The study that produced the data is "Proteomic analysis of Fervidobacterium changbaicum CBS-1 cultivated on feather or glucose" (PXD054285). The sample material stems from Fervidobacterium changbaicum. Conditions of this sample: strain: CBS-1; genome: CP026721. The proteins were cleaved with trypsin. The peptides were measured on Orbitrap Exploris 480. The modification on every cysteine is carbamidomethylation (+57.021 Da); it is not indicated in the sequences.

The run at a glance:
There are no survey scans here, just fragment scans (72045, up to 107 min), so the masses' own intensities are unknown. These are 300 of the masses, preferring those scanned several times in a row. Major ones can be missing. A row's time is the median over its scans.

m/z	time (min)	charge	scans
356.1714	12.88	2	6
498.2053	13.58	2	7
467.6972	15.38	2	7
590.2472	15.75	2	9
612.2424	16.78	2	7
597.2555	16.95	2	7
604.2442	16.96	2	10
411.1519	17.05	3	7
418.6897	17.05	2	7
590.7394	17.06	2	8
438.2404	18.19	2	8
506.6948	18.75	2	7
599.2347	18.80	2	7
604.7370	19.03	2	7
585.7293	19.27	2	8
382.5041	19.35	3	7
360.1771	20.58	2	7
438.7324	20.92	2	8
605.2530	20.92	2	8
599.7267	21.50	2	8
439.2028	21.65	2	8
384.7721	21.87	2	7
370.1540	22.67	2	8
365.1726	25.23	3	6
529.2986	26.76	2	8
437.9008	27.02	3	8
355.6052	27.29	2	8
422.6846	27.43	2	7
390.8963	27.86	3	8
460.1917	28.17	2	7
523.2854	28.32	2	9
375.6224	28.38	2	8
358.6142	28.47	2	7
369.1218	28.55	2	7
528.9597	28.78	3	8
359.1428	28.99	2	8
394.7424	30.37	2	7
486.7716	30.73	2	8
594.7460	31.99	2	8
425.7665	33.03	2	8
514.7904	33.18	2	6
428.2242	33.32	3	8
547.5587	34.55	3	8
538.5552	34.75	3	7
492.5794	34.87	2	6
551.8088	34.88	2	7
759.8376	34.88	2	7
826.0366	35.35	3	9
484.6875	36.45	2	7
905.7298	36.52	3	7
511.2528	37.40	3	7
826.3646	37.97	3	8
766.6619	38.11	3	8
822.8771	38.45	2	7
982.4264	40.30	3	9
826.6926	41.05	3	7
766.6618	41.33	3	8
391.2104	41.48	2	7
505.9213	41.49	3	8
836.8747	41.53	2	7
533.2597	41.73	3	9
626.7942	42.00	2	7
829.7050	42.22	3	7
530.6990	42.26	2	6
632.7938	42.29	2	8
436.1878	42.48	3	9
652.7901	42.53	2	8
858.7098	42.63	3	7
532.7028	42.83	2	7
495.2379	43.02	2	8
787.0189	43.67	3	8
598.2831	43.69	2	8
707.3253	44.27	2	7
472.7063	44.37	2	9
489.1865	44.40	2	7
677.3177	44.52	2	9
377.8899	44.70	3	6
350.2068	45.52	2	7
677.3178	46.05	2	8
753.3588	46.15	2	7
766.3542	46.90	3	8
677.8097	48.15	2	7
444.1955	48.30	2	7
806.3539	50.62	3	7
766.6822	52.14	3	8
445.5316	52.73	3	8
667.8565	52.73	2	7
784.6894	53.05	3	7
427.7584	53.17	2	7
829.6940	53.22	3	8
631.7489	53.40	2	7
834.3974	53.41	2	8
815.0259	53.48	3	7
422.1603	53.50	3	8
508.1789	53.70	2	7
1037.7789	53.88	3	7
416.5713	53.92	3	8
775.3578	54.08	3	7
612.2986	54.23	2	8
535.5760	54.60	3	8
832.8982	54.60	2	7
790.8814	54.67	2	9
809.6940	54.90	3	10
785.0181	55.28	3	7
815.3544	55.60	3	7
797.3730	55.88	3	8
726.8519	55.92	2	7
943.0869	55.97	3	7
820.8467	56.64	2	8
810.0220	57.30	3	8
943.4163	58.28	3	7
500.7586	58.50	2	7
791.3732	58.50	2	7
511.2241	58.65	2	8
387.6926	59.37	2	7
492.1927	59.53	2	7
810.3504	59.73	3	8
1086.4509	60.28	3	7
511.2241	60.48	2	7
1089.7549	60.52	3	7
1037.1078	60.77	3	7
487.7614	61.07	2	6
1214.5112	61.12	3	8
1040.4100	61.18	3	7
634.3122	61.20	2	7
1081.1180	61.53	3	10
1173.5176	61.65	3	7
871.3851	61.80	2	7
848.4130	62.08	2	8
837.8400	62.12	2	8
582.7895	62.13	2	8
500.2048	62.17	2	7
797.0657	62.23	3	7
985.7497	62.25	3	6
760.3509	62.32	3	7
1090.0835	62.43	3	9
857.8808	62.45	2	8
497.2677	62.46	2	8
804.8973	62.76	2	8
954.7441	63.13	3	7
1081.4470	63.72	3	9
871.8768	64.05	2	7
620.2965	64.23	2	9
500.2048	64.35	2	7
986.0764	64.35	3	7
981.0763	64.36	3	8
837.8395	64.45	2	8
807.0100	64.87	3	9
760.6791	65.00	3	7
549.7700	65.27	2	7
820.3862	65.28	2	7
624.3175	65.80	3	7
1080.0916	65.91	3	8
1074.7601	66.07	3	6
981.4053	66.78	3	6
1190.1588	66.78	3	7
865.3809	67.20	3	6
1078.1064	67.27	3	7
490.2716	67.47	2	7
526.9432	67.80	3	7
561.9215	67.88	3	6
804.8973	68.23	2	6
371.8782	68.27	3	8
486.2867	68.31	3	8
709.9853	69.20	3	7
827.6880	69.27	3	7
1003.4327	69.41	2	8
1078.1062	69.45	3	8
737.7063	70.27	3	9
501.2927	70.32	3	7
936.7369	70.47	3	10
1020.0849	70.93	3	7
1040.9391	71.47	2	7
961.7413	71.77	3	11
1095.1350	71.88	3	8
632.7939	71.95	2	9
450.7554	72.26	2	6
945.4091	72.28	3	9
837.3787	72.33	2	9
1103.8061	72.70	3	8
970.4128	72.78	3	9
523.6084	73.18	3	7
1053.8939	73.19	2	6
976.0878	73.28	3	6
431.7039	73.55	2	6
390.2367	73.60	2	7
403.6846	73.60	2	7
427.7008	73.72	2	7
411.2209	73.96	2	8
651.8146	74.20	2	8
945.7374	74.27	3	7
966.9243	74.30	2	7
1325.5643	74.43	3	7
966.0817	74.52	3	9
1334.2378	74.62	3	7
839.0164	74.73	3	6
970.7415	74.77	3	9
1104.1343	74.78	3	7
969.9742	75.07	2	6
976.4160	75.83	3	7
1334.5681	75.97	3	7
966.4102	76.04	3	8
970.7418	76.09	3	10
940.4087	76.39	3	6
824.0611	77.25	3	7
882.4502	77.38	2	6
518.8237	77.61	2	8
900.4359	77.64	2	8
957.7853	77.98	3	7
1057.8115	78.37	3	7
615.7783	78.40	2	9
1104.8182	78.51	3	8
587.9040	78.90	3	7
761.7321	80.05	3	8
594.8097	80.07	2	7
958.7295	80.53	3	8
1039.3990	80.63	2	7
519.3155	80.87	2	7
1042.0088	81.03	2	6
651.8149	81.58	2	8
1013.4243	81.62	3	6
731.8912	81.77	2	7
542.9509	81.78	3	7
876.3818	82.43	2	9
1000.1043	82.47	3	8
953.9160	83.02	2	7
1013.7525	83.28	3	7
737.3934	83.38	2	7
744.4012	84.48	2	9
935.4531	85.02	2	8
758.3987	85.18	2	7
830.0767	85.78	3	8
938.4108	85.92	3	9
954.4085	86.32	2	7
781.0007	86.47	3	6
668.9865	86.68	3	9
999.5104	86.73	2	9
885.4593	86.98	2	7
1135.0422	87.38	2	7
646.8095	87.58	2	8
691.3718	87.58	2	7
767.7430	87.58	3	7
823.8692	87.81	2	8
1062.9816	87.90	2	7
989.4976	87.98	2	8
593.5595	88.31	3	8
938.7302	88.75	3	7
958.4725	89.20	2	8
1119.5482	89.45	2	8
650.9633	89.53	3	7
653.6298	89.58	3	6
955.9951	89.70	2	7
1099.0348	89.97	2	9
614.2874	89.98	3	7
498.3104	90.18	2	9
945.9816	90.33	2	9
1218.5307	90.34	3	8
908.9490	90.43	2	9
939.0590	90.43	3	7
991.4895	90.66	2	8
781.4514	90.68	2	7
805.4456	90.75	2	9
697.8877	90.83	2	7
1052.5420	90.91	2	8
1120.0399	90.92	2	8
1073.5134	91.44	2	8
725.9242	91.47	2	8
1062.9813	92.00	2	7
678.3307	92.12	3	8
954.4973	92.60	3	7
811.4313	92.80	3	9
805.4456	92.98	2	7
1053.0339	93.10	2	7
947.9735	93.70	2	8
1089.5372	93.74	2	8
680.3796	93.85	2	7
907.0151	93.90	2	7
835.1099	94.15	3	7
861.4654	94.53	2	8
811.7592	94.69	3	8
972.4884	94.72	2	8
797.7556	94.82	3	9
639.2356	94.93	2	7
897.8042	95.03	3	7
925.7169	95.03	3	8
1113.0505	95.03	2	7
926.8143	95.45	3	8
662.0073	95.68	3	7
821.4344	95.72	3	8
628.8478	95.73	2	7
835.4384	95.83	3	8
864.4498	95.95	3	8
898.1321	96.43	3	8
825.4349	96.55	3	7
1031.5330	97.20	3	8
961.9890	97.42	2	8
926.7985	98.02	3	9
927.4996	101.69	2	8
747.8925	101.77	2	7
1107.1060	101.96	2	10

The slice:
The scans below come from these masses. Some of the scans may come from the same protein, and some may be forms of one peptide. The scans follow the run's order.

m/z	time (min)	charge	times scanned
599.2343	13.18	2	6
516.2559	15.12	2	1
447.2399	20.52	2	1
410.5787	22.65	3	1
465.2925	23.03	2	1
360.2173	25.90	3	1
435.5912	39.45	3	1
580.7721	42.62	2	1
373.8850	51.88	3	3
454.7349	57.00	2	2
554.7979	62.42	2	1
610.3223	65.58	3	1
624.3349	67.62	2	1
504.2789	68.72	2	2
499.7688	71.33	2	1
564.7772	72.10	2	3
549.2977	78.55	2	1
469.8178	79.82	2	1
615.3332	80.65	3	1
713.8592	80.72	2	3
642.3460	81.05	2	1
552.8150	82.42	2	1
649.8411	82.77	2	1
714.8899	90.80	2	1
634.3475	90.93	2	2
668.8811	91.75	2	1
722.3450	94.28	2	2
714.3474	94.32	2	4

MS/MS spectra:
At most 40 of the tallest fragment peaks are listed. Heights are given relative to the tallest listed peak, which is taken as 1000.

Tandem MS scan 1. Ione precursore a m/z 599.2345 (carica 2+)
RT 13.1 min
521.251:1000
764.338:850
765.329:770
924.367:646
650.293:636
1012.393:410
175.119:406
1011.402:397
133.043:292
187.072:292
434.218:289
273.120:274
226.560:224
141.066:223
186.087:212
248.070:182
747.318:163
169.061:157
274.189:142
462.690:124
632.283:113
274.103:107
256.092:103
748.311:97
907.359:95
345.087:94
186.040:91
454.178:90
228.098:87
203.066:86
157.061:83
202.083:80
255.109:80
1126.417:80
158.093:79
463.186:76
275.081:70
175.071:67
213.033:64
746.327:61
Peak assignments: no ion series assigned
Best match: no reliable match

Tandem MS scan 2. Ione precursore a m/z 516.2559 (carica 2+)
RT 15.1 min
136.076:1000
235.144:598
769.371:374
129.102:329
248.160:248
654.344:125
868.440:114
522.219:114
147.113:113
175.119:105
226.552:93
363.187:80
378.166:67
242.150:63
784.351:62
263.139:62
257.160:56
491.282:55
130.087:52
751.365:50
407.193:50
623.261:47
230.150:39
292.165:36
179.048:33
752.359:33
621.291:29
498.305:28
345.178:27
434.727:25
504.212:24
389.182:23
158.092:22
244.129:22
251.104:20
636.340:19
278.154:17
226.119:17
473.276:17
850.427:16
Peak assignments:
- 147.113: y(1) +K
- 248.160: y(2) +T
- 363.187: y(3) +D
- 491.282: y(4) +K
- 654.344: y(5) +Y
- 769.371: y(6) +D
- 868.440: y(7) +V
- 434.727: y(7)(2+)
- 263.139: b(2) +YV
- 378.166: b(3) +D
- 784.351: b(6) +YKD
- 129.102: y(1)-18
- 130.087: y(1)-17
- 230.150: y(2)-18
- 345.178: y(3)-18
- 473.276: y(4)-18
- 636.340: y(5)-18
- 751.365: y(6)-18
- 850.427: y(7)-18
- 235.144: a(2)
- 244.129: int(KD)
- 292.165: int(YK)
- 407.193: int(DYK)
- 522.219: int(DYKD)
- 136.076: Y immonium
Best match: YVDYKDTK (high, 99%)

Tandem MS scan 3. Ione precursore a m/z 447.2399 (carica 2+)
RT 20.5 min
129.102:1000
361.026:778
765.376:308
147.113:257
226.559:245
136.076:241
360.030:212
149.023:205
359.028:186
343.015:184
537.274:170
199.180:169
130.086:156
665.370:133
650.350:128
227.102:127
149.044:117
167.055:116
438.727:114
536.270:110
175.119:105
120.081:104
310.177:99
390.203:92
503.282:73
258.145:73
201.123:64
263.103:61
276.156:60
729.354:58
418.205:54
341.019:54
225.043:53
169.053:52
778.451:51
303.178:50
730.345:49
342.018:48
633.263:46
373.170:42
Peak assignments:
- 147.113: y(1) +K
- 276.156: y(2) +E
- 503.282: y(4) +LN
- 650.350: y(5) +F
- 765.376: y(6) +D
- 129.102: y(1)-18
- 130.086: y(1)-17
- 258.145: y(2)-18
- 373.170: y(3)-17
- 227.102: b(2)-17
- 729.354: b(6)-18
- 730.345: b(6)-17
- 438.727: parent-17(2+)
- 120.081: F immonium
Best match: KDFLNEK (high, 99%)

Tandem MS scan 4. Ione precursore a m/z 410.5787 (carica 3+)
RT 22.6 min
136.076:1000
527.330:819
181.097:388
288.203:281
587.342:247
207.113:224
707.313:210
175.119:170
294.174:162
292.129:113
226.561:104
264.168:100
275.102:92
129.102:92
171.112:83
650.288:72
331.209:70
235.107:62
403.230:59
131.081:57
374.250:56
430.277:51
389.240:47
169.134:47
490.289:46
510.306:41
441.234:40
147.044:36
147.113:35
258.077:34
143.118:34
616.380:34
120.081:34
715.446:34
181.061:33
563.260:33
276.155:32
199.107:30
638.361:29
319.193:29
Peak assignments:
- 175.119: y(1) +R
- 374.250: y(3) +AK
- 616.380: y(5) +EI
- 715.446: y(6) +V
- 527.330: y(9)-18(2+)
- 131.081: a(2)
Best match: SADKIVEIAKR (fairly high, 90%)

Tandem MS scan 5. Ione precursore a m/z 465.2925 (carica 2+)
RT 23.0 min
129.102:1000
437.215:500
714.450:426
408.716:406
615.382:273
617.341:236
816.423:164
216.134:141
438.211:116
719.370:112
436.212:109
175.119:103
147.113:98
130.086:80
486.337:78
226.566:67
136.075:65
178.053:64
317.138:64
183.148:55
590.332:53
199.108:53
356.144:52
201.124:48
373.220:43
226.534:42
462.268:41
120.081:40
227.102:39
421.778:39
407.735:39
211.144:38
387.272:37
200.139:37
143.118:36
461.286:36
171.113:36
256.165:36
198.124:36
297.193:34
Peak assignments:
- 175.119: y(1) +R
- 387.272: y(3) +VI
- 486.337: y(4) +V
- 615.382: y(5) +E
- 714.450: y(6) +V
- 421.778: y(7)(2+) +K
- 216.134: b(2) +SK
- 198.124: b(2)-18
- 199.108: b(2)-17
- 297.193: b(3)-18
Best match: SKVEVVIR (high, 99%)

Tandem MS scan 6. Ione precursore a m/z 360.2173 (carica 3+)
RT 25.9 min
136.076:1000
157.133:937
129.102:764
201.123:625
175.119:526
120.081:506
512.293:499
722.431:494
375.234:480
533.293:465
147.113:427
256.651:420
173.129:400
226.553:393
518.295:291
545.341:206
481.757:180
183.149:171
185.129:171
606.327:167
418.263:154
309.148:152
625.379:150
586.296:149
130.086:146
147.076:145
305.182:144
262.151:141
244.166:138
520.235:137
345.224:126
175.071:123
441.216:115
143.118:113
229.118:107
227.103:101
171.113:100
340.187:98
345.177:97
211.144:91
Peak assignments:
- 175.119: y(1) +R
- 262.151: y(2) +S
- 375.234: y(3) +L
- 512.293: y(4) +H
- 256.651: y(4)(2+)
- 625.379: y(5) +L
- 722.431: y(6) +P
- 418.263: y(7)(2+) +I
- 227.103: b(2)-17
- 340.187: b(3)-17
Best match: KDIPLHLSR (high, 99%)

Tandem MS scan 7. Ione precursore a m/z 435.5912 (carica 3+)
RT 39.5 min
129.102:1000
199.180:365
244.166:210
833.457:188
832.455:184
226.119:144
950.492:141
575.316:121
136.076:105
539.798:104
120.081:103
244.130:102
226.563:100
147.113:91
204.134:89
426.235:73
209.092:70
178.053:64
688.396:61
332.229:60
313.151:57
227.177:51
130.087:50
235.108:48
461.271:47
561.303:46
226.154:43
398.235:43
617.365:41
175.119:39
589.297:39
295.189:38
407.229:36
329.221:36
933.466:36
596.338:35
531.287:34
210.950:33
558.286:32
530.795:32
Peak assignments:
- 147.113: y(1) +K
- 204.134: y(2) +G
- 332.229: y(3) +K
- 461.271: y(4) +E
- 575.316: y(5) +N
- 688.396: y(6) +L
- 950.492: y(8) +DF
- 539.798: y(9)(2+) +K
- 596.338: y(10)(2+) +L
- 227.177: b(2) +LL
- 617.365: b(5) +KDF
- 129.102: y(1)-18
- 130.087: y(1)-17
- 558.286: y(5)-17
- 933.466: y(8)-17
- 530.795: y(9)-18(2+)
- 531.287: y(9)-17(2+)
- 199.180: a(2)
- 120.081: F immonium
Best match: LLKDFLNEKGK (high, 99%)

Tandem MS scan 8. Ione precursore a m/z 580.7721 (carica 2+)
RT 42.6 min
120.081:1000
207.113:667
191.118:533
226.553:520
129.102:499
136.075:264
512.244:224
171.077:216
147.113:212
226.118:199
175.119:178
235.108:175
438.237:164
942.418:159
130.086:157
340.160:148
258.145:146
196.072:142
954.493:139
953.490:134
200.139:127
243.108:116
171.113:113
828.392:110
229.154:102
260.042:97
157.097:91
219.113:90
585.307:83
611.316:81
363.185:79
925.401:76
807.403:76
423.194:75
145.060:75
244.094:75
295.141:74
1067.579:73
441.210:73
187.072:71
Peak assignments:
- 147.113: y(1) +K
- 438.237: y(3) +YQ
- 585.307: y(4) +F
- 828.392: y(6) +NE
- 219.113: b(2) +AF
- 129.102: y(1)-18
- 130.086: y(1)-17
- 258.145: y(2)-17
- 925.401: y(7)-17
- 191.118: a(2)
- 120.081: F immonium
- 136.075: Y immonium
Best match: AFNNEFYQK (high, 99%)

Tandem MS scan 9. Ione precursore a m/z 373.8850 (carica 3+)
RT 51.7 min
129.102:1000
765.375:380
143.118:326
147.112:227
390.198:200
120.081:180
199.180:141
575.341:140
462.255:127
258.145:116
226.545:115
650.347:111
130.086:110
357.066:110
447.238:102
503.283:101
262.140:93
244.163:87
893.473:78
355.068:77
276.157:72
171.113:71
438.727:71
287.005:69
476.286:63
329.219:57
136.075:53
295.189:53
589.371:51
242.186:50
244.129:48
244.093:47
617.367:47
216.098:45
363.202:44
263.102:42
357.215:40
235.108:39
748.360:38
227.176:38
Against scan 7, the neutral mass is about 185.12 Da lighter. Recurring here: that scan's b(2), b(5) and y(1). Moved by the same mass, divided by the ion's charge: scan 7's y(4) to 276.157 (y(2) here), y(5) to 390.198 (y(3) here), y(6) to 503.283 (y(4) here), y(8) to 765.375 (y(6) here), y(9)(2+) to 447.238 (y(7)(2+) here).
Peak assignments:
- 147.112: y(1) +K
- 276.157: y(2) +E
- 390.198: y(3) +N
- 503.283: y(4) +L
- 650.347: y(5) +F
- 765.375: y(6) +D
- 893.473: y(7) +K
- 447.238: y(7)(2+)
- 227.176: b(2) +LL
- 617.367: b(5) +KDF
- 129.102: y(1)-18
- 130.086: y(1)-17
- 258.145: y(2)-18
- 748.360: y(6)-17
- 438.727: y(7)-17(2+)
- 357.215: b(6)-17(2+)
- 199.180: a(2)
- 589.371: a(5)
- 216.098: int(NE-28)
- 235.108: int(DF-28)
- 242.186: int(LK)
- 244.093: int(NE)
- 244.129: int(KD)
- 263.102: int(DF)
- 120.081: F immonium
Best match: LLKDFLNEK (high, 99%)

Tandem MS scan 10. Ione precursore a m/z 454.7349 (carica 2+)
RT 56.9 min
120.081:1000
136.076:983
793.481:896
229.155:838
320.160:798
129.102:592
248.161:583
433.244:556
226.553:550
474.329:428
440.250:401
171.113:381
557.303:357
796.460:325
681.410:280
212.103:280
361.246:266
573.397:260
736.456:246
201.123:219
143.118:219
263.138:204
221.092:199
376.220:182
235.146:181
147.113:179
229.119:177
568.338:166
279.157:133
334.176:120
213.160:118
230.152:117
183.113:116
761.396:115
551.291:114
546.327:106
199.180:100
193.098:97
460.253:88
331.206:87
Peak assignments:
- 331.206: y(3) +GVR
- 460.253: y(4) +E
- 557.303: y(5) +P
- 279.157: y(5)(2+)
- 761.396: y(7) +GF
- 120.081: F immonium
Best match: FGFPEGVR (medium, 75%)

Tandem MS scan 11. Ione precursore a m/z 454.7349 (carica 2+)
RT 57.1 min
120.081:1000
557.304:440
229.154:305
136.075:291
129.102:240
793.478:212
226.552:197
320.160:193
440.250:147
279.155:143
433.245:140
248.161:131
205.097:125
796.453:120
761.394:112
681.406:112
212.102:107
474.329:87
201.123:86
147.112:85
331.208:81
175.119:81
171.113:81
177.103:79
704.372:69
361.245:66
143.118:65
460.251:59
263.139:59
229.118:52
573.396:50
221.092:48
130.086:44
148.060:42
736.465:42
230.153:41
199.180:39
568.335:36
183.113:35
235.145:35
Peak assignments:
- 175.119: y(1) +R
- 331.208: y(3) +GV
- 460.251: y(4) +E
- 557.304: y(5) +P
- 279.155: y(5)(2+)
- 704.372: y(6) +F
- 761.394: y(7) +G
- 205.097: b(2) +FG
- 177.103: a(2)
- 120.081: F immonium
Best match: FGFPEGVR (high, 99%)

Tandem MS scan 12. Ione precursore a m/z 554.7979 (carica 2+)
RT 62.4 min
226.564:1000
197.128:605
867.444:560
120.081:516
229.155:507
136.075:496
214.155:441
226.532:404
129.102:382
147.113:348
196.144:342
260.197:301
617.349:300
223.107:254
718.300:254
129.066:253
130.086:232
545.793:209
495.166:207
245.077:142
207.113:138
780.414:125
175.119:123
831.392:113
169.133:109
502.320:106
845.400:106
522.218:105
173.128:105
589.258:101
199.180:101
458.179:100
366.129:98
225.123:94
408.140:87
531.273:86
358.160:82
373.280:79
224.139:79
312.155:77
Peak assignments:
- 147.113: y(1) +K
- 260.197: y(2) +L
- 373.280: y(3) +I
- 502.320: y(4) +E
- 617.349: y(5) +D
- 780.414: y(6) +Y
- 867.444: y(7) +S
- 129.102: y(1)-18
- 130.086: y(1)-17
- 224.139: b(2)-18
- 225.123: b(2)-17
- 312.155: b(3)-17
- 589.258: b(5)-18
- 718.300: b(6)-18
- 831.392: b(7)-18
- 214.155: a(2)
- 545.793: parent-18(2+)
- 245.077: int(DE)
- 358.160: int(DEI)
- 366.129: int(SYD)
- 408.140: int(YDE)
- 136.075: Y immonium
Best match: QISYDEILK (high, 99%)

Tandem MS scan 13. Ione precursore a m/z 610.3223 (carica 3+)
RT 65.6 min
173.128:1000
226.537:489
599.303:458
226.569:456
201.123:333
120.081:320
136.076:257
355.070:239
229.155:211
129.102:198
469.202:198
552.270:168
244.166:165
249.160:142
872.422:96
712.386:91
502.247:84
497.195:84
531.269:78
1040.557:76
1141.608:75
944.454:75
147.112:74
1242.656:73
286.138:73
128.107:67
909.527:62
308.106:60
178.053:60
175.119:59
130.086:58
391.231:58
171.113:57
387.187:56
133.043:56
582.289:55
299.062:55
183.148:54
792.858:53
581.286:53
Peak assignments:
- 147.112: y(1) +K
- 244.166: y(2) +P
- 391.231: y(3) +F
- 909.527: y(7)
- 1040.557: y(8) +M
- 1141.608: y(9) +T
- 1242.656: y(10) +T
- 201.123: b(2) +TV
- 387.187: b(4) +AD
- 129.102: y(1)-18
- 130.086: y(1)-17
- 173.128: a(2)
- 171.113: int(VA)
- 286.138: int(VAD)
- 120.081: F immonium
- 136.076: Y immonium
Best match: TVADVTTTMYINKFPK (high, 99%)
Likely interfering peptide: LSFCLPPEEK, 2+, precursor 610.30. Ions: y(4) 502.247, y(5) 599.303, y(6) 712.386, y(7) 872.422, b(8) 944.454

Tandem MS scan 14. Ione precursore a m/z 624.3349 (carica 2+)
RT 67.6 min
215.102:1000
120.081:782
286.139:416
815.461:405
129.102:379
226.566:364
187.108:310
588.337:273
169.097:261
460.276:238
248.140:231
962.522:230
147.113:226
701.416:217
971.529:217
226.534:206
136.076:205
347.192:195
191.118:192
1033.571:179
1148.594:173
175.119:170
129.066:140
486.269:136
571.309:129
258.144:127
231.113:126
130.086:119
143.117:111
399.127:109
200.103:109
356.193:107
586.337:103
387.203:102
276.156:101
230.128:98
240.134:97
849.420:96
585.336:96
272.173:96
Peak assignments:
- 147.113: y(1) +K
- 276.156: y(2) +E
- 347.192: y(3) +A
- 460.276: y(4) +L
- 588.337: y(5) +Q
- 701.416: y(6) +I
- 815.461: y(7) +N
- 962.522: y(8) +F
- 1033.571: y(9) +A
- 1148.594: y(10) +D
- 215.102: b(2) +VD
- 286.139: b(3) +A
- 129.102: y(1)-18
- 130.086: y(1)-17
- 571.309: y(5)-17
- 187.108: a(2)
- 258.144: a(3)
- 356.193: int(NIQ)
- 120.081: F immonium
Best match: VDAFNIQLAEK (high, 99%)

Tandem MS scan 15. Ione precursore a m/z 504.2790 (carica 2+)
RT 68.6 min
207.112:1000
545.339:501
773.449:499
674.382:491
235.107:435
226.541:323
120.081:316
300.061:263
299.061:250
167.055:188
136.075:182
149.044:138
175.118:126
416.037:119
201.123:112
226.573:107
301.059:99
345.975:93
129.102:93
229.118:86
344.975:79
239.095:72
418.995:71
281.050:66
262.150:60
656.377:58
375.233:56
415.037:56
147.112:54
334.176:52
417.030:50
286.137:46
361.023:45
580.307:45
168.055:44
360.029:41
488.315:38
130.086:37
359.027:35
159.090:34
Peak assignments:
- 175.118: y(1) +R
- 262.150: y(2) +S
- 375.233: y(3) +L
- 488.315: y(4) +I
- 545.339: y(5) +G
- 674.382: y(6) +E
- 773.449: y(7) +V
- 235.107: b(2) +SF
- 334.176: b(3) +V
- 656.377: y(6)-18
- 207.112: a(2)
- 201.123: int(LS)
- 229.118: int(VE)
- 286.137: int(VEG)
- 120.081: F immonium
Best match: SFVEGILSR (high, 99%)

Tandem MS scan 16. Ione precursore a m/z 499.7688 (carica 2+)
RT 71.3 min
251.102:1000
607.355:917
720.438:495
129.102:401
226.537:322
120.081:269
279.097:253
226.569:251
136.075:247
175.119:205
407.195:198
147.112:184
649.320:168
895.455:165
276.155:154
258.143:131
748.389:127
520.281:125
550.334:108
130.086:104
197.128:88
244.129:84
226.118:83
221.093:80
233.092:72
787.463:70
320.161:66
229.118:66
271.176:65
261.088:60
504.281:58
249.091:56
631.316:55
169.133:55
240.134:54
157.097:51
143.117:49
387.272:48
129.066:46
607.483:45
Peak assignments:
- 175.119: y(1) +R
- 387.272: y(3) +VL
- 550.334: y(4) +Y
- 607.355: y(5) +G
- 720.438: y(6) +I
- 279.097: b(2) +DY
- 271.176: y(2)-17
- 261.088: b(2)-18
- 251.102: a(2)
- 221.093: int(GY)
- 320.161: int(GYV)
- 136.075: Y immonium
Best match: DYIGYVLR (fairly high, 90%)
Likely interfering peptide: M[+15.9949]TLDKFVEIMEK, 3+, precursor 500.59. Ions: y(1) 147.112, b(2) 249.091, y(2) 276.155, y(3) 407.195, y(4) 520.281, y(5) 649.320, y(6) 748.389, y(7) 895.455

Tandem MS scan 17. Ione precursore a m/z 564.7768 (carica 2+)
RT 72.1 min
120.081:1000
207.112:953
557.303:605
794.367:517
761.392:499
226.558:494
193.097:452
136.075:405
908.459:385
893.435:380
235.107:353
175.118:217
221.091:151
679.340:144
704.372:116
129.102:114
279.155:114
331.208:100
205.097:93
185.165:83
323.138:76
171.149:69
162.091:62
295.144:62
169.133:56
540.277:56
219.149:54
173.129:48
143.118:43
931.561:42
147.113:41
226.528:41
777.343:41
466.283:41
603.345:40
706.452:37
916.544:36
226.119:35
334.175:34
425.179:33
Against scan 11, the neutral mass is about 220.08 Da heavier. Recurring here: scan 11's y(1), y(3), y(5), y(5)(2+), y(6) and y(7). Moved by the same mass: scan 11's b(2) to 425.179 (b(4) here).
Peak assignments:
- 175.118: y(1) +R
- 331.208: y(3) +GV
- 557.303: y(5) +PE
- 279.155: y(5)(2+)
- 704.372: y(6) +F
- 761.392: y(7) +G
- 908.459: y(8) +F
- 221.091: b(2) +GY
- 425.179: b(4) +FG
- 540.277: y(5)-17
- 193.097: a(2)
- 205.097: int(FG)
- 120.081: F immonium
- 136.075: Y immonium
Best match: GYFGFPEGVR (high, 99%)

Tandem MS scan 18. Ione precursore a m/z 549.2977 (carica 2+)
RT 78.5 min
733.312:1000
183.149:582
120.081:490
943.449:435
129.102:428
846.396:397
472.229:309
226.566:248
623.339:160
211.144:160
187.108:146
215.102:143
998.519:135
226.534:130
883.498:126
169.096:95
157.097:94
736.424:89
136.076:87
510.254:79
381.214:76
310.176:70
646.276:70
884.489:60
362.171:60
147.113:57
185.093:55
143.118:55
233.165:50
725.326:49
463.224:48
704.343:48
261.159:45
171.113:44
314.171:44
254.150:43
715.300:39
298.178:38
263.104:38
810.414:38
Peak assignments:
- 147.113: y(1) +K
- 310.176: y(2) +Y
- 381.214: y(3) +A
- 510.254: y(4) +E
- 623.339: y(5) +L
- 736.424: y(6) +L
- 883.498: y(7) +F
- 998.519: y(8) +D
- 215.102: b(2) +VD
- 362.171: b(3) +F
- 129.102: y(1)-18
- 187.108: a(2)
- 314.171: int(LEA)
- 120.081: F immonium
- 136.076: Y immonium
Best match: VDFLLEAYK (high, 99%)

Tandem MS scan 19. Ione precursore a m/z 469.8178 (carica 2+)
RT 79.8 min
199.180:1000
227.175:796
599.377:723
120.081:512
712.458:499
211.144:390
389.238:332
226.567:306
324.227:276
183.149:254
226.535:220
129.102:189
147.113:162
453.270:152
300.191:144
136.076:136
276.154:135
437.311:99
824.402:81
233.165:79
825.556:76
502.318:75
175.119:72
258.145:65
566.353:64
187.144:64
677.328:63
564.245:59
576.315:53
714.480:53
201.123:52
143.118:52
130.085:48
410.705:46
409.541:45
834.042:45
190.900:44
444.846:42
Peak assignments:
- 147.113: y(1) +K
- 276.154: y(2) +E
- 389.238: y(3) +I
- 502.318: y(4) +I
- 599.377: y(5) +P
- 300.191: y(5)(2+)
- 712.458: y(6) +L
- 227.175: b(2) +LL
- 437.311: b(4) +LP
- 129.102: y(1)-18
- 130.085: y(1)-17
- 258.145: y(2)-18
- 199.180: a(2)
- 183.149: int(LP-28)
- 211.144: int(LP)
- 324.227: int(LLP)
- 453.270: int(PIIE)
Best match: LLLPIIEK (high, 99%)

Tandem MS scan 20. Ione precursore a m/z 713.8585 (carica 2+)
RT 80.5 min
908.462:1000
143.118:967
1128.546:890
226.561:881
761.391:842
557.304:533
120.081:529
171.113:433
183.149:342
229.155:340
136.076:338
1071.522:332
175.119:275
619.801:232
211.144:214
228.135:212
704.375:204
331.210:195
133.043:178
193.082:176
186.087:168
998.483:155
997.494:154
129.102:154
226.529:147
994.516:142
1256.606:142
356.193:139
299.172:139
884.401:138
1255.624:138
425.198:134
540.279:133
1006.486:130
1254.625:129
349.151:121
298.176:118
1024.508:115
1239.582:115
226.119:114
Relative to scan 17, this peptide measures about 298.16 Da heavier. The peaks in common include scan 17's y(1), y(3), y(5), y(6), y(7) and y(8).
Peak assignments:
- 175.119: y(1) +R
- 331.210: y(3) +GV
- 557.304: y(5) +PE
- 704.375: y(6) +F
- 761.391: y(7) +G
- 908.462: y(8) +F
- 1071.522: y(9) +Y
- 1128.546: y(10) +G
- 1256.606: y(11) +Q
- 171.113: b(2) +GI
- 299.172: b(3) +Q
- 356.193: b(4) +G
- 540.279: y(5)-17
- 1239.582: y(11)-17
- 619.801: y(11)-18(2+)
- 143.118: a(2)
- 186.087: int(QG)
- 349.151: int(QGY)
- 120.081: F immonium
- 136.076: Y immonium
Best match: GIQGYFGFPEGVR (high, 99%)

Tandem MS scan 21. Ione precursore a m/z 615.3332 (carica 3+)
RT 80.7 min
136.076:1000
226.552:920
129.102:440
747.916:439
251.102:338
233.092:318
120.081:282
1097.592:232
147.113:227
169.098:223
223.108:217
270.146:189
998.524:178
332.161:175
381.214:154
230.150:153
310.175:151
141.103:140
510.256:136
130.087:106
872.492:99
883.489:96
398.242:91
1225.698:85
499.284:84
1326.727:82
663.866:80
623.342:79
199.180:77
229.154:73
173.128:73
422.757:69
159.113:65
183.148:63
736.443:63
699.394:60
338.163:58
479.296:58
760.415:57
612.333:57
Compared with scan 18, the neutral mass is about 746.40 Da heavier. Shared peaks include scan 18's y(1), y(2), y(3), y(4), y(5), y(7) and y(8).
Peak assignments:
- 147.113: y(1) +K
- 310.175: y(2) +Y
- 381.214: y(3) +A
- 510.256: y(4) +E
- 623.342: y(5) +L
- 883.489: y(7) +FL
- 998.524: y(8) +D
- 1097.592: y(9) +V
- 1225.698: y(10) +K
- 1326.727: y(11) +T
- 663.866: y(11)(2+)
- 699.394: y(12)(2+) +A
- 747.916: y(13)(2+) +P
- 251.102: b(2) +YS
- 129.102: y(1)-18
- 130.087: y(1)-17
- 233.092: b(2)-18
- 332.161: b(3)-18
- 223.108: a(2)
- 141.103: int(PA-28)
- 169.098: int(PA)
- 230.150: int(TK)
- 270.146: int(PAT)
- 398.242: int(PATK)
- 612.333: int(PATKVD)
- 120.081: F immonium
- 136.076: Y immonium
Best match: YSVPATKVDFLLEAYK (high, 99%)

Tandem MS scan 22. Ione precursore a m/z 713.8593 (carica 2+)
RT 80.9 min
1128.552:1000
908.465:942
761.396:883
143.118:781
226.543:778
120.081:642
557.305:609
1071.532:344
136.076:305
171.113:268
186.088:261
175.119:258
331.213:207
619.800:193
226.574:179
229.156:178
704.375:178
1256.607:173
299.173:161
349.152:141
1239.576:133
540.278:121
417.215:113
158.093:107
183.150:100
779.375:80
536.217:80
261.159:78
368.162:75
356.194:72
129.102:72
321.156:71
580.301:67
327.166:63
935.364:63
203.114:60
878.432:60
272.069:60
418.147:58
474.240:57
The same precursor as scan 20 and at about the same time. Recurring here: scan 20's y(3), y(5), y(6), y(7), y(8), y(9), y(10) and y(11).
Peak assignments:
- 175.119: y(1) +R
- 331.213: y(3) +GV
- 557.305: y(5) +PE
- 704.375: y(6) +F
- 761.396: y(7) +G
- 908.465: y(8) +F
- 1071.532: y(9) +Y
- 1128.552: y(10) +G
- 1256.607: y(11) +Q
- 171.113: b(2) +GI
- 299.173: b(3) +Q
- 356.194: b(4) +G
- 158.093: y(1)-17
- 540.278: y(5)-17
- 1239.576: y(11)-17
- 619.800: y(11)-18(2+)
- 143.118: a(2)
- 186.088: int(QG)
- 349.152: int(QGY)
- 368.162: int(GYF)
- 120.081: F immonium
- 136.076: Y immonium
Best match: GIQGYFGFPEGVR (high, 99%)

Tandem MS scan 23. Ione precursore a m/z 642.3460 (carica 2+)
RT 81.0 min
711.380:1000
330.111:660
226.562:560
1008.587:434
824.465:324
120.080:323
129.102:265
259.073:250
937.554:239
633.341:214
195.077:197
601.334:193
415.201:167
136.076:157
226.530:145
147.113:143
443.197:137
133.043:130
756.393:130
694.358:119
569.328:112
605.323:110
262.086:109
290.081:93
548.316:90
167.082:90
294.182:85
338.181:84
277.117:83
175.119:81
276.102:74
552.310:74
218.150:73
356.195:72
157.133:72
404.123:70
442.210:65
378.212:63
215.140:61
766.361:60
Peak assignments:
- 338.181: y(2) +RY
- 711.380: y(5) +PYL
- 356.195: y(5)(2+)
- 824.465: y(6) +L
- 937.554: y(7) +L
- 1008.587: y(8) +A
- 276.102: b(2) +QM[+15.9949]
- 694.358: y(5)-17
- 259.073: b(2)-17
- 330.111: b(3)-17
- 442.210: b(4)-18
- 443.197: b(4)-17
- 633.341: parent-18(2+)
- 136.076: Y immonium
Best match: QM[+15.9949]ALLPYLRY (high, 99%)

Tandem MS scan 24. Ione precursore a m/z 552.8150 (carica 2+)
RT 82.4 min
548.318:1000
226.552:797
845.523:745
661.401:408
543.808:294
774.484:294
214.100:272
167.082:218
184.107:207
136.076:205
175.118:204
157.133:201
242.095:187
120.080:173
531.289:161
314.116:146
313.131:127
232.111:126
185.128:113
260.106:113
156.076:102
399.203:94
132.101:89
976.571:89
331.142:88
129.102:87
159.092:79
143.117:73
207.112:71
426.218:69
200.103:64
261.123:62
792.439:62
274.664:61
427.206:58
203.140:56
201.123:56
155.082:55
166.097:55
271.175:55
Peak assignments:
- 175.118: y(1) +R
- 548.318: y(4) +PYL
- 274.664: y(4)(2+)
- 661.401: y(5) +L
- 774.484: y(6) +L
- 845.523: y(7) +A
- 976.571: y(8) +M
- 260.106: b(2) +QM
- 331.142: b(3) +A
- 271.175: y(2)-17
- 531.289: y(4)-17
- 242.095: b(2)-18
- 313.131: b(3)-18
- 314.116: b(3)-17
- 426.218: b(4)-18
- 427.206: b(4)-17
- 232.111: a(2)
- 543.808: parent-18(2+)
- 157.133: int(AL-28)
- 185.128: int(AL)
- 261.123: int(PY)
- 136.076: Y immonium
Best match: QMALLPYLR (high, 99%)

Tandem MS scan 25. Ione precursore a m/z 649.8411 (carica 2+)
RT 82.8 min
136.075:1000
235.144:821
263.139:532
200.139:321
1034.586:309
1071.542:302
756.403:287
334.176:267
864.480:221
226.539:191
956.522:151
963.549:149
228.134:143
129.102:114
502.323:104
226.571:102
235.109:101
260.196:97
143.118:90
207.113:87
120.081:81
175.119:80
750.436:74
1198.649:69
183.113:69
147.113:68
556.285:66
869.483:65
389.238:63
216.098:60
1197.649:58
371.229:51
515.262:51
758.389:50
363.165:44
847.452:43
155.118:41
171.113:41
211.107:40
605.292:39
Peak assignments:
- 175.119: y(1) +R
- 556.285: y(4) +YAF
- 756.403: y(6) +SI
- 869.483: y(7) +I
- 956.522: y(8) +S
- 1071.542: y(9) +D
- 228.134: b(2) +NL
- 211.107: b(2)-17
- 200.139: a(2)
- 120.081: F immonium
- 136.075: Y immonium
Best match: NLDSISIYAFR (high, 99%)
Likely interfering peptide: VYAVNTFLELK, 2+, precursor 648.86. Ions: y(1) 147.113, y(2) 260.196, b(2) 263.139, b(3) 334.176, y(3) 389.238, y(4) 502.323, y(6) 750.436, y(7) 864.480, y(8) 963.549, y(9) 1034.586, y(10) 1197.649

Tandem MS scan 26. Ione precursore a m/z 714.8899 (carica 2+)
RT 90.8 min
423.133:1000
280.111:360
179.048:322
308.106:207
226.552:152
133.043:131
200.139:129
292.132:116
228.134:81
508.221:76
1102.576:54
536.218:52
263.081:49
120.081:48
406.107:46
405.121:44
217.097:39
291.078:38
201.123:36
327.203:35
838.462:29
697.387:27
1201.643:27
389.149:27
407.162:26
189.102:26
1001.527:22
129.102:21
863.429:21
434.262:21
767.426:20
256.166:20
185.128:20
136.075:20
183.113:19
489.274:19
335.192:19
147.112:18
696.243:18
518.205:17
Peak assignments:
- 147.112: y(1) +K
- 335.192: y(3) +TS
- 434.262: y(4) +V
- 767.426: y(7) +YGI
- 838.462: y(8) +A
- 1001.527: y(9) +Y
- 1102.576: y(10) +T
- 1201.643: y(11) +V
- 228.134: b(2) +NL
- 327.203: b(3) +V
- 129.102: y(1)-18
- 200.139: a(2)
- 136.075: Y immonium
Best match: NLVTYAYGIVTSK (fairly high, 90%)

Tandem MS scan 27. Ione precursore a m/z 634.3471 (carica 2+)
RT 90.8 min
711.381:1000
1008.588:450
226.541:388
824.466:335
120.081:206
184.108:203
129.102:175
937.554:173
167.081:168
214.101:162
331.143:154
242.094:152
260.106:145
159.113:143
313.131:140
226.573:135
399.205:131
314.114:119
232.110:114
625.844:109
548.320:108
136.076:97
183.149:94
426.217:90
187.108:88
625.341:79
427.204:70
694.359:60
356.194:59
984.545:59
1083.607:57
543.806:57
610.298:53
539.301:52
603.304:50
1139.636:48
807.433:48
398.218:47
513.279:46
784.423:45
Against scan 23, this peptide measures about 16.00 Da lighter. Recurring here: scan 23's y(5), y(5)(2+), y(6), y(7) and y(8). Moved by the same mass: that scan's b(2) to 260.106.
Peak assignments:
- 711.381: y(5)
- 356.194: y(5)(2+)
- 824.466: y(6) +L
- 937.554: y(7) +L
- 1008.588: y(8) +A
- 1139.636: y(9) +M
- 260.106: b(2) +QM
- 331.143: b(3) +A
- 543.806: b(9)(2+)
- 694.359: y(5)-17
- 807.433: y(6)-17
- 242.094: b(2)-18
- 313.131: b(3)-18
- 314.114: b(3)-17
- 426.217: b(4)-18
- 427.204: b(4)-17
- 539.301: b(5)-18
- 232.110: a(2)
- 625.341: parent-18(2+)
- 136.076: Y immonium
- 625.844: parent-18(2+) M+1
Best match: QMALLPYLRY (high, 99%)

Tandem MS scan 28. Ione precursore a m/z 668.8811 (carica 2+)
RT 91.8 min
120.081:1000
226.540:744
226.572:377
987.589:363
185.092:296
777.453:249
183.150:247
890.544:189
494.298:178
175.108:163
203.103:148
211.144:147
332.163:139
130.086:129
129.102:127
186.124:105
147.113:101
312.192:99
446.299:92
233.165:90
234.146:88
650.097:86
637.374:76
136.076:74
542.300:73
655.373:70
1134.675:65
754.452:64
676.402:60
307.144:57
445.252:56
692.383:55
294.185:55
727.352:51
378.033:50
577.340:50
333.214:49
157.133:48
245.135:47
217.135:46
Peak assignments:
- 147.113: y(1) +K
- 234.146: y(2) +S
- 333.214: y(3) +V
- 446.299: y(4) +L
- 577.340: y(5) +M
- 676.402: y(6) +V
- 777.453: y(7) +T
- 890.544: y(8) +L
- 987.589: y(9) +P
- 494.298: y(9)(2+)
- 1134.675: y(10) +F
- 203.103: b(2) +TT
- 129.102: y(1)-18
- 130.086: y(1)-17
- 185.092: b(2)-18
- 332.163: b(3)-18
- 542.300: b(5)-18
- 175.108: a(2)
- 183.150: int(PL-28)
- 211.144: int(PL)
- 312.192: int(PLT)
- 445.252: int(LTVM)
- 120.081: F immonium
Best match: TTFPLTVMLVSK (high, 99%)

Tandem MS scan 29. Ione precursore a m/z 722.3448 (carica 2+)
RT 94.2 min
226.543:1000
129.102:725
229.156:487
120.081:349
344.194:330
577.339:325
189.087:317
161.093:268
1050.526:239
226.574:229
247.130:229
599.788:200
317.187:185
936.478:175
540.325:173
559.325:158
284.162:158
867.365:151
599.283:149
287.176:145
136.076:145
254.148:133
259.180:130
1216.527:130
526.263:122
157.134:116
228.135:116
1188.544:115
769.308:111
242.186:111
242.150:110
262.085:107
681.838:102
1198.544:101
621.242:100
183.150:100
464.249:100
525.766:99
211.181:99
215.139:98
Peak assignments:
- 247.130: y(2) +LD
- 867.365: y(7)
- 189.087: b(2) +TS
- 577.339: b(5) +IKF
- 936.478: b(8) +PFD
- 1050.526: b(9) +N
- 525.766: b(9)(2+)
- 599.283: b(10)(2+) +M[+15.9949]
- 284.162: b(3)-18
- 559.325: b(5)-18
- 161.093: a(2)
- 120.081: F immonium
- 526.263: b(9)(2+) M+1
- 599.788: b(10)(2+) M+1
Best match: TSIKFPFDNM[+15.9949]LD (medium, 80%)

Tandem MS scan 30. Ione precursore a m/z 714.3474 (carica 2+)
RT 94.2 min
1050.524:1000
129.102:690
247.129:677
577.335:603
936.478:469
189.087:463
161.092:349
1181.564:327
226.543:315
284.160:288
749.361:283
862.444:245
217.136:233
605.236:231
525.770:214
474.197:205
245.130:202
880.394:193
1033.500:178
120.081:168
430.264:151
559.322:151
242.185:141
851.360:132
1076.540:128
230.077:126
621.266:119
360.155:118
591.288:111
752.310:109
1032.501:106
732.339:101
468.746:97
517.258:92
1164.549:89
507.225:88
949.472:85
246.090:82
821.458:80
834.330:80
Peak assignments:
- 247.129: y(2) +LD
- 851.360: y(7)
- 189.087: b(2) +TS
- 430.264: b(4) +IK
- 577.335: b(5) +F
- 821.458: b(7) +PF
- 936.478: b(8) +D
- 468.746: b(8)(2+)
- 1050.524: b(9) +N
- 525.770: b(9)(2+)
- 1181.564: b(10) +M
- 591.288: b(10)(2+)
- 360.155: y(3)-18
- 474.197: y(4)-18
- 834.330: y(7)-17
- 284.160: b(3)-18
- 559.322: b(5)-18
- 1032.501: b(9)-18
- 1033.500: b(9)-17
- 517.258: b(9)-17(2+)
- 1164.549: b(10)-17
- 161.092: a(2)
- 217.136: int(FP-28)
- 230.077: int(DN)
- 242.185: int(IK)
- 245.130: int(FP)
- 246.090: int(NM)
- 507.225: int(FPFD)
- 605.236: int(PFDNM)
- 120.081: F immonium
Best match: TSIKFPFDNMLD (high, 99%)

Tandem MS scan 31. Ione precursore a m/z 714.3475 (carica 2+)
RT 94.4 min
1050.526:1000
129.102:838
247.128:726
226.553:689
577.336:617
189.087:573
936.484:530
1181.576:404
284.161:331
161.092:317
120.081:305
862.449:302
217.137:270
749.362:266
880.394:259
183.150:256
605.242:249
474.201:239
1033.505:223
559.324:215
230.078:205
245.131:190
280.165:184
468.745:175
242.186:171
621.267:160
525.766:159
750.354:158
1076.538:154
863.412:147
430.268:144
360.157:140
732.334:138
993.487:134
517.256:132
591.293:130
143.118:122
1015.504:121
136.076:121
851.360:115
The same precursor as scan 30 and at about the same time. Recurring here: that scan's b(8), b(8)(2+), b(9), b(9)(2+), b(10), b(10)(2+), y(2) and y(7).
Peak assignments:
- 247.128: y(2) +LD
- 851.360: y(7)
- 189.087: b(2) +TS
- 430.268: b(4) +IK
- 577.336: b(5) +F
- 936.484: b(8) +PFD
- 468.745: b(8)(2+)
- 1050.526: b(9) +N
- 525.766: b(9)(2+)
- 1181.576: b(10) +M
- 591.293: b(10)(2+)
- 360.157: y(3)-18
- 474.201: y(4)-18
- 284.161: b(3)-18
- 559.324: b(5)-18
- 1033.505: b(9)-17
- 517.256: b(9)-17(2+)
- 161.092: a(2)
- 217.137: int(ML-28)
- 230.078: int(DN)
- 242.186: int(IK)
- 245.131: int(ML)
- 605.242: int(PFDNM)
- 120.081: F immonium
Best match: TSIKFPFDNMLD (high, 99%)

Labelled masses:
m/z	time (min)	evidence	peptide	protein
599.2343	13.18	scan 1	unknown	-
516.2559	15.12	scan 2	YVDYKDTK	rpsR
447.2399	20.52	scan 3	KDFLNEK	rpsR
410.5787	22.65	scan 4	SADKIVEIAKR	TIGR03960 family radical SAM protein (A0ABX5QQQ5)
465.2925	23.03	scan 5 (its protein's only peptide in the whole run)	SKVEVVIR	Uncharacterized protein (A0ABX5QTG4) (rests on one peptide)
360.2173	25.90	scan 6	KDIPLHLSR	amrS
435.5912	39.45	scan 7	LLKDFLNEKGK	rpsR
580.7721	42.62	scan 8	AFNNEFYQK	amrS
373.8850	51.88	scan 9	LLKDFLNEK	rpsR
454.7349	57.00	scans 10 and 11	FGFPEGVR	ABC transporter substrate-binding protein (A0ABX5QRL8)
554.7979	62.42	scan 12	QISYDEILK	TIGR03960 family radical SAM protein (A0ABX5QQQ5)
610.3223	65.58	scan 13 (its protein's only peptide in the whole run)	TVADVTTTMYINKFPK	DUF4340 domain-containing protein (A0ABX5QUJ1) (rests on one peptide)
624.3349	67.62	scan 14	VDAFNIQLAEK	TIGR03960 family radical SAM protein (A0ABX5QQQ5)
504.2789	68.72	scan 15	SFVEGILSR	TIGR03960 family radical SAM protein (A0ABX5QQQ5)
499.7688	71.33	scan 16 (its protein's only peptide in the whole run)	DYIGYVLR	DUF3307 domain-containing protein (A0ABX5QT48) (rests on one peptide)
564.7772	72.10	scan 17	GYFGFPEGVR	ABC transporter substrate-binding protein (A0ABX5QRL8)
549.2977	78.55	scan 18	VDFLLEAYK	amrS
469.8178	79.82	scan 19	LLLPIIEK	TIGR03960 family radical SAM protein (A0ABX5QQQ5)
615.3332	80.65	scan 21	YSVPATKVDFLLEAYK	amrS
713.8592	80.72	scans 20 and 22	GIQGYFGFPEGVR	ABC transporter substrate-binding protein (A0ABX5QRL8)
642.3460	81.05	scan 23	QM[+15.9949]ALLPYLRY	rpsR
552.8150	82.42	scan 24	QMALLPYLR	rpsR
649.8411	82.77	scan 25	NLDSISIYAFR	DUF4900 domain-containing protein (A0ABX5QRK5)
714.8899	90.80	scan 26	NLVTYAYGIVTSK	DUF4900 domain-containing protein (A0ABX5QRK5)
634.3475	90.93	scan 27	QMALLPYLRY	rpsR
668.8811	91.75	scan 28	TTFPLTVMLVSK	DUF4900 domain-containing protein (A0ABX5QRK5)
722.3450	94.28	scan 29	TSIKFPFDNM[+15.9949]LD (uncertain)	ABC transporter substrate-binding protein (A0ABX5QRL8), if the peptide is right
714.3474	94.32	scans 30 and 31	TSIKFPFDNMLD	ABC transporter substrate-binding protein (A0ABX5QRL8)

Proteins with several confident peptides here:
- Scans 2, 3, 7, 9, 23, 24 and 27: 6 peptides of Small ribosomal subunit protein bS18 (rpsR, A0ABX5QU21). These scans cover residues 23-41 and 67-76 of its 76 residues.
- Scans 4, 12, 14, 15 and 19: 5 peptides of TIGR03960 family radical SAM protein (CBS1_02955, A0ABX5QQQ5). These scans cover residues 286-296, 344-354, 381-389, 486-494 and 498-505 of its 597 residues.
- Scans 6, 8, 18 and 21: 4 peptides of AmmeMemoRadiSam system radical SAM enzyme (amrS, A0ABX5QQS8). These scans cover residues 195-203, 255-263 and 270-285 of its 346 residues.
- Scans 11, 17, 20, 22, 30 and 31: 4 peptides of ABC transporter substrate-binding protein (CBS1_04840, A0ABX5QRL8). These scans cover residues 577-601 of its 604 residues. Scans 10 and 29 may belong here too.
- Scans 25, 26 and 28: 3 peptides of DUF4900 domain-containing protein (CBS1_04285, A0ABX5QRK5). These scans cover residues 138-160 and 165-177 of its 551 residues.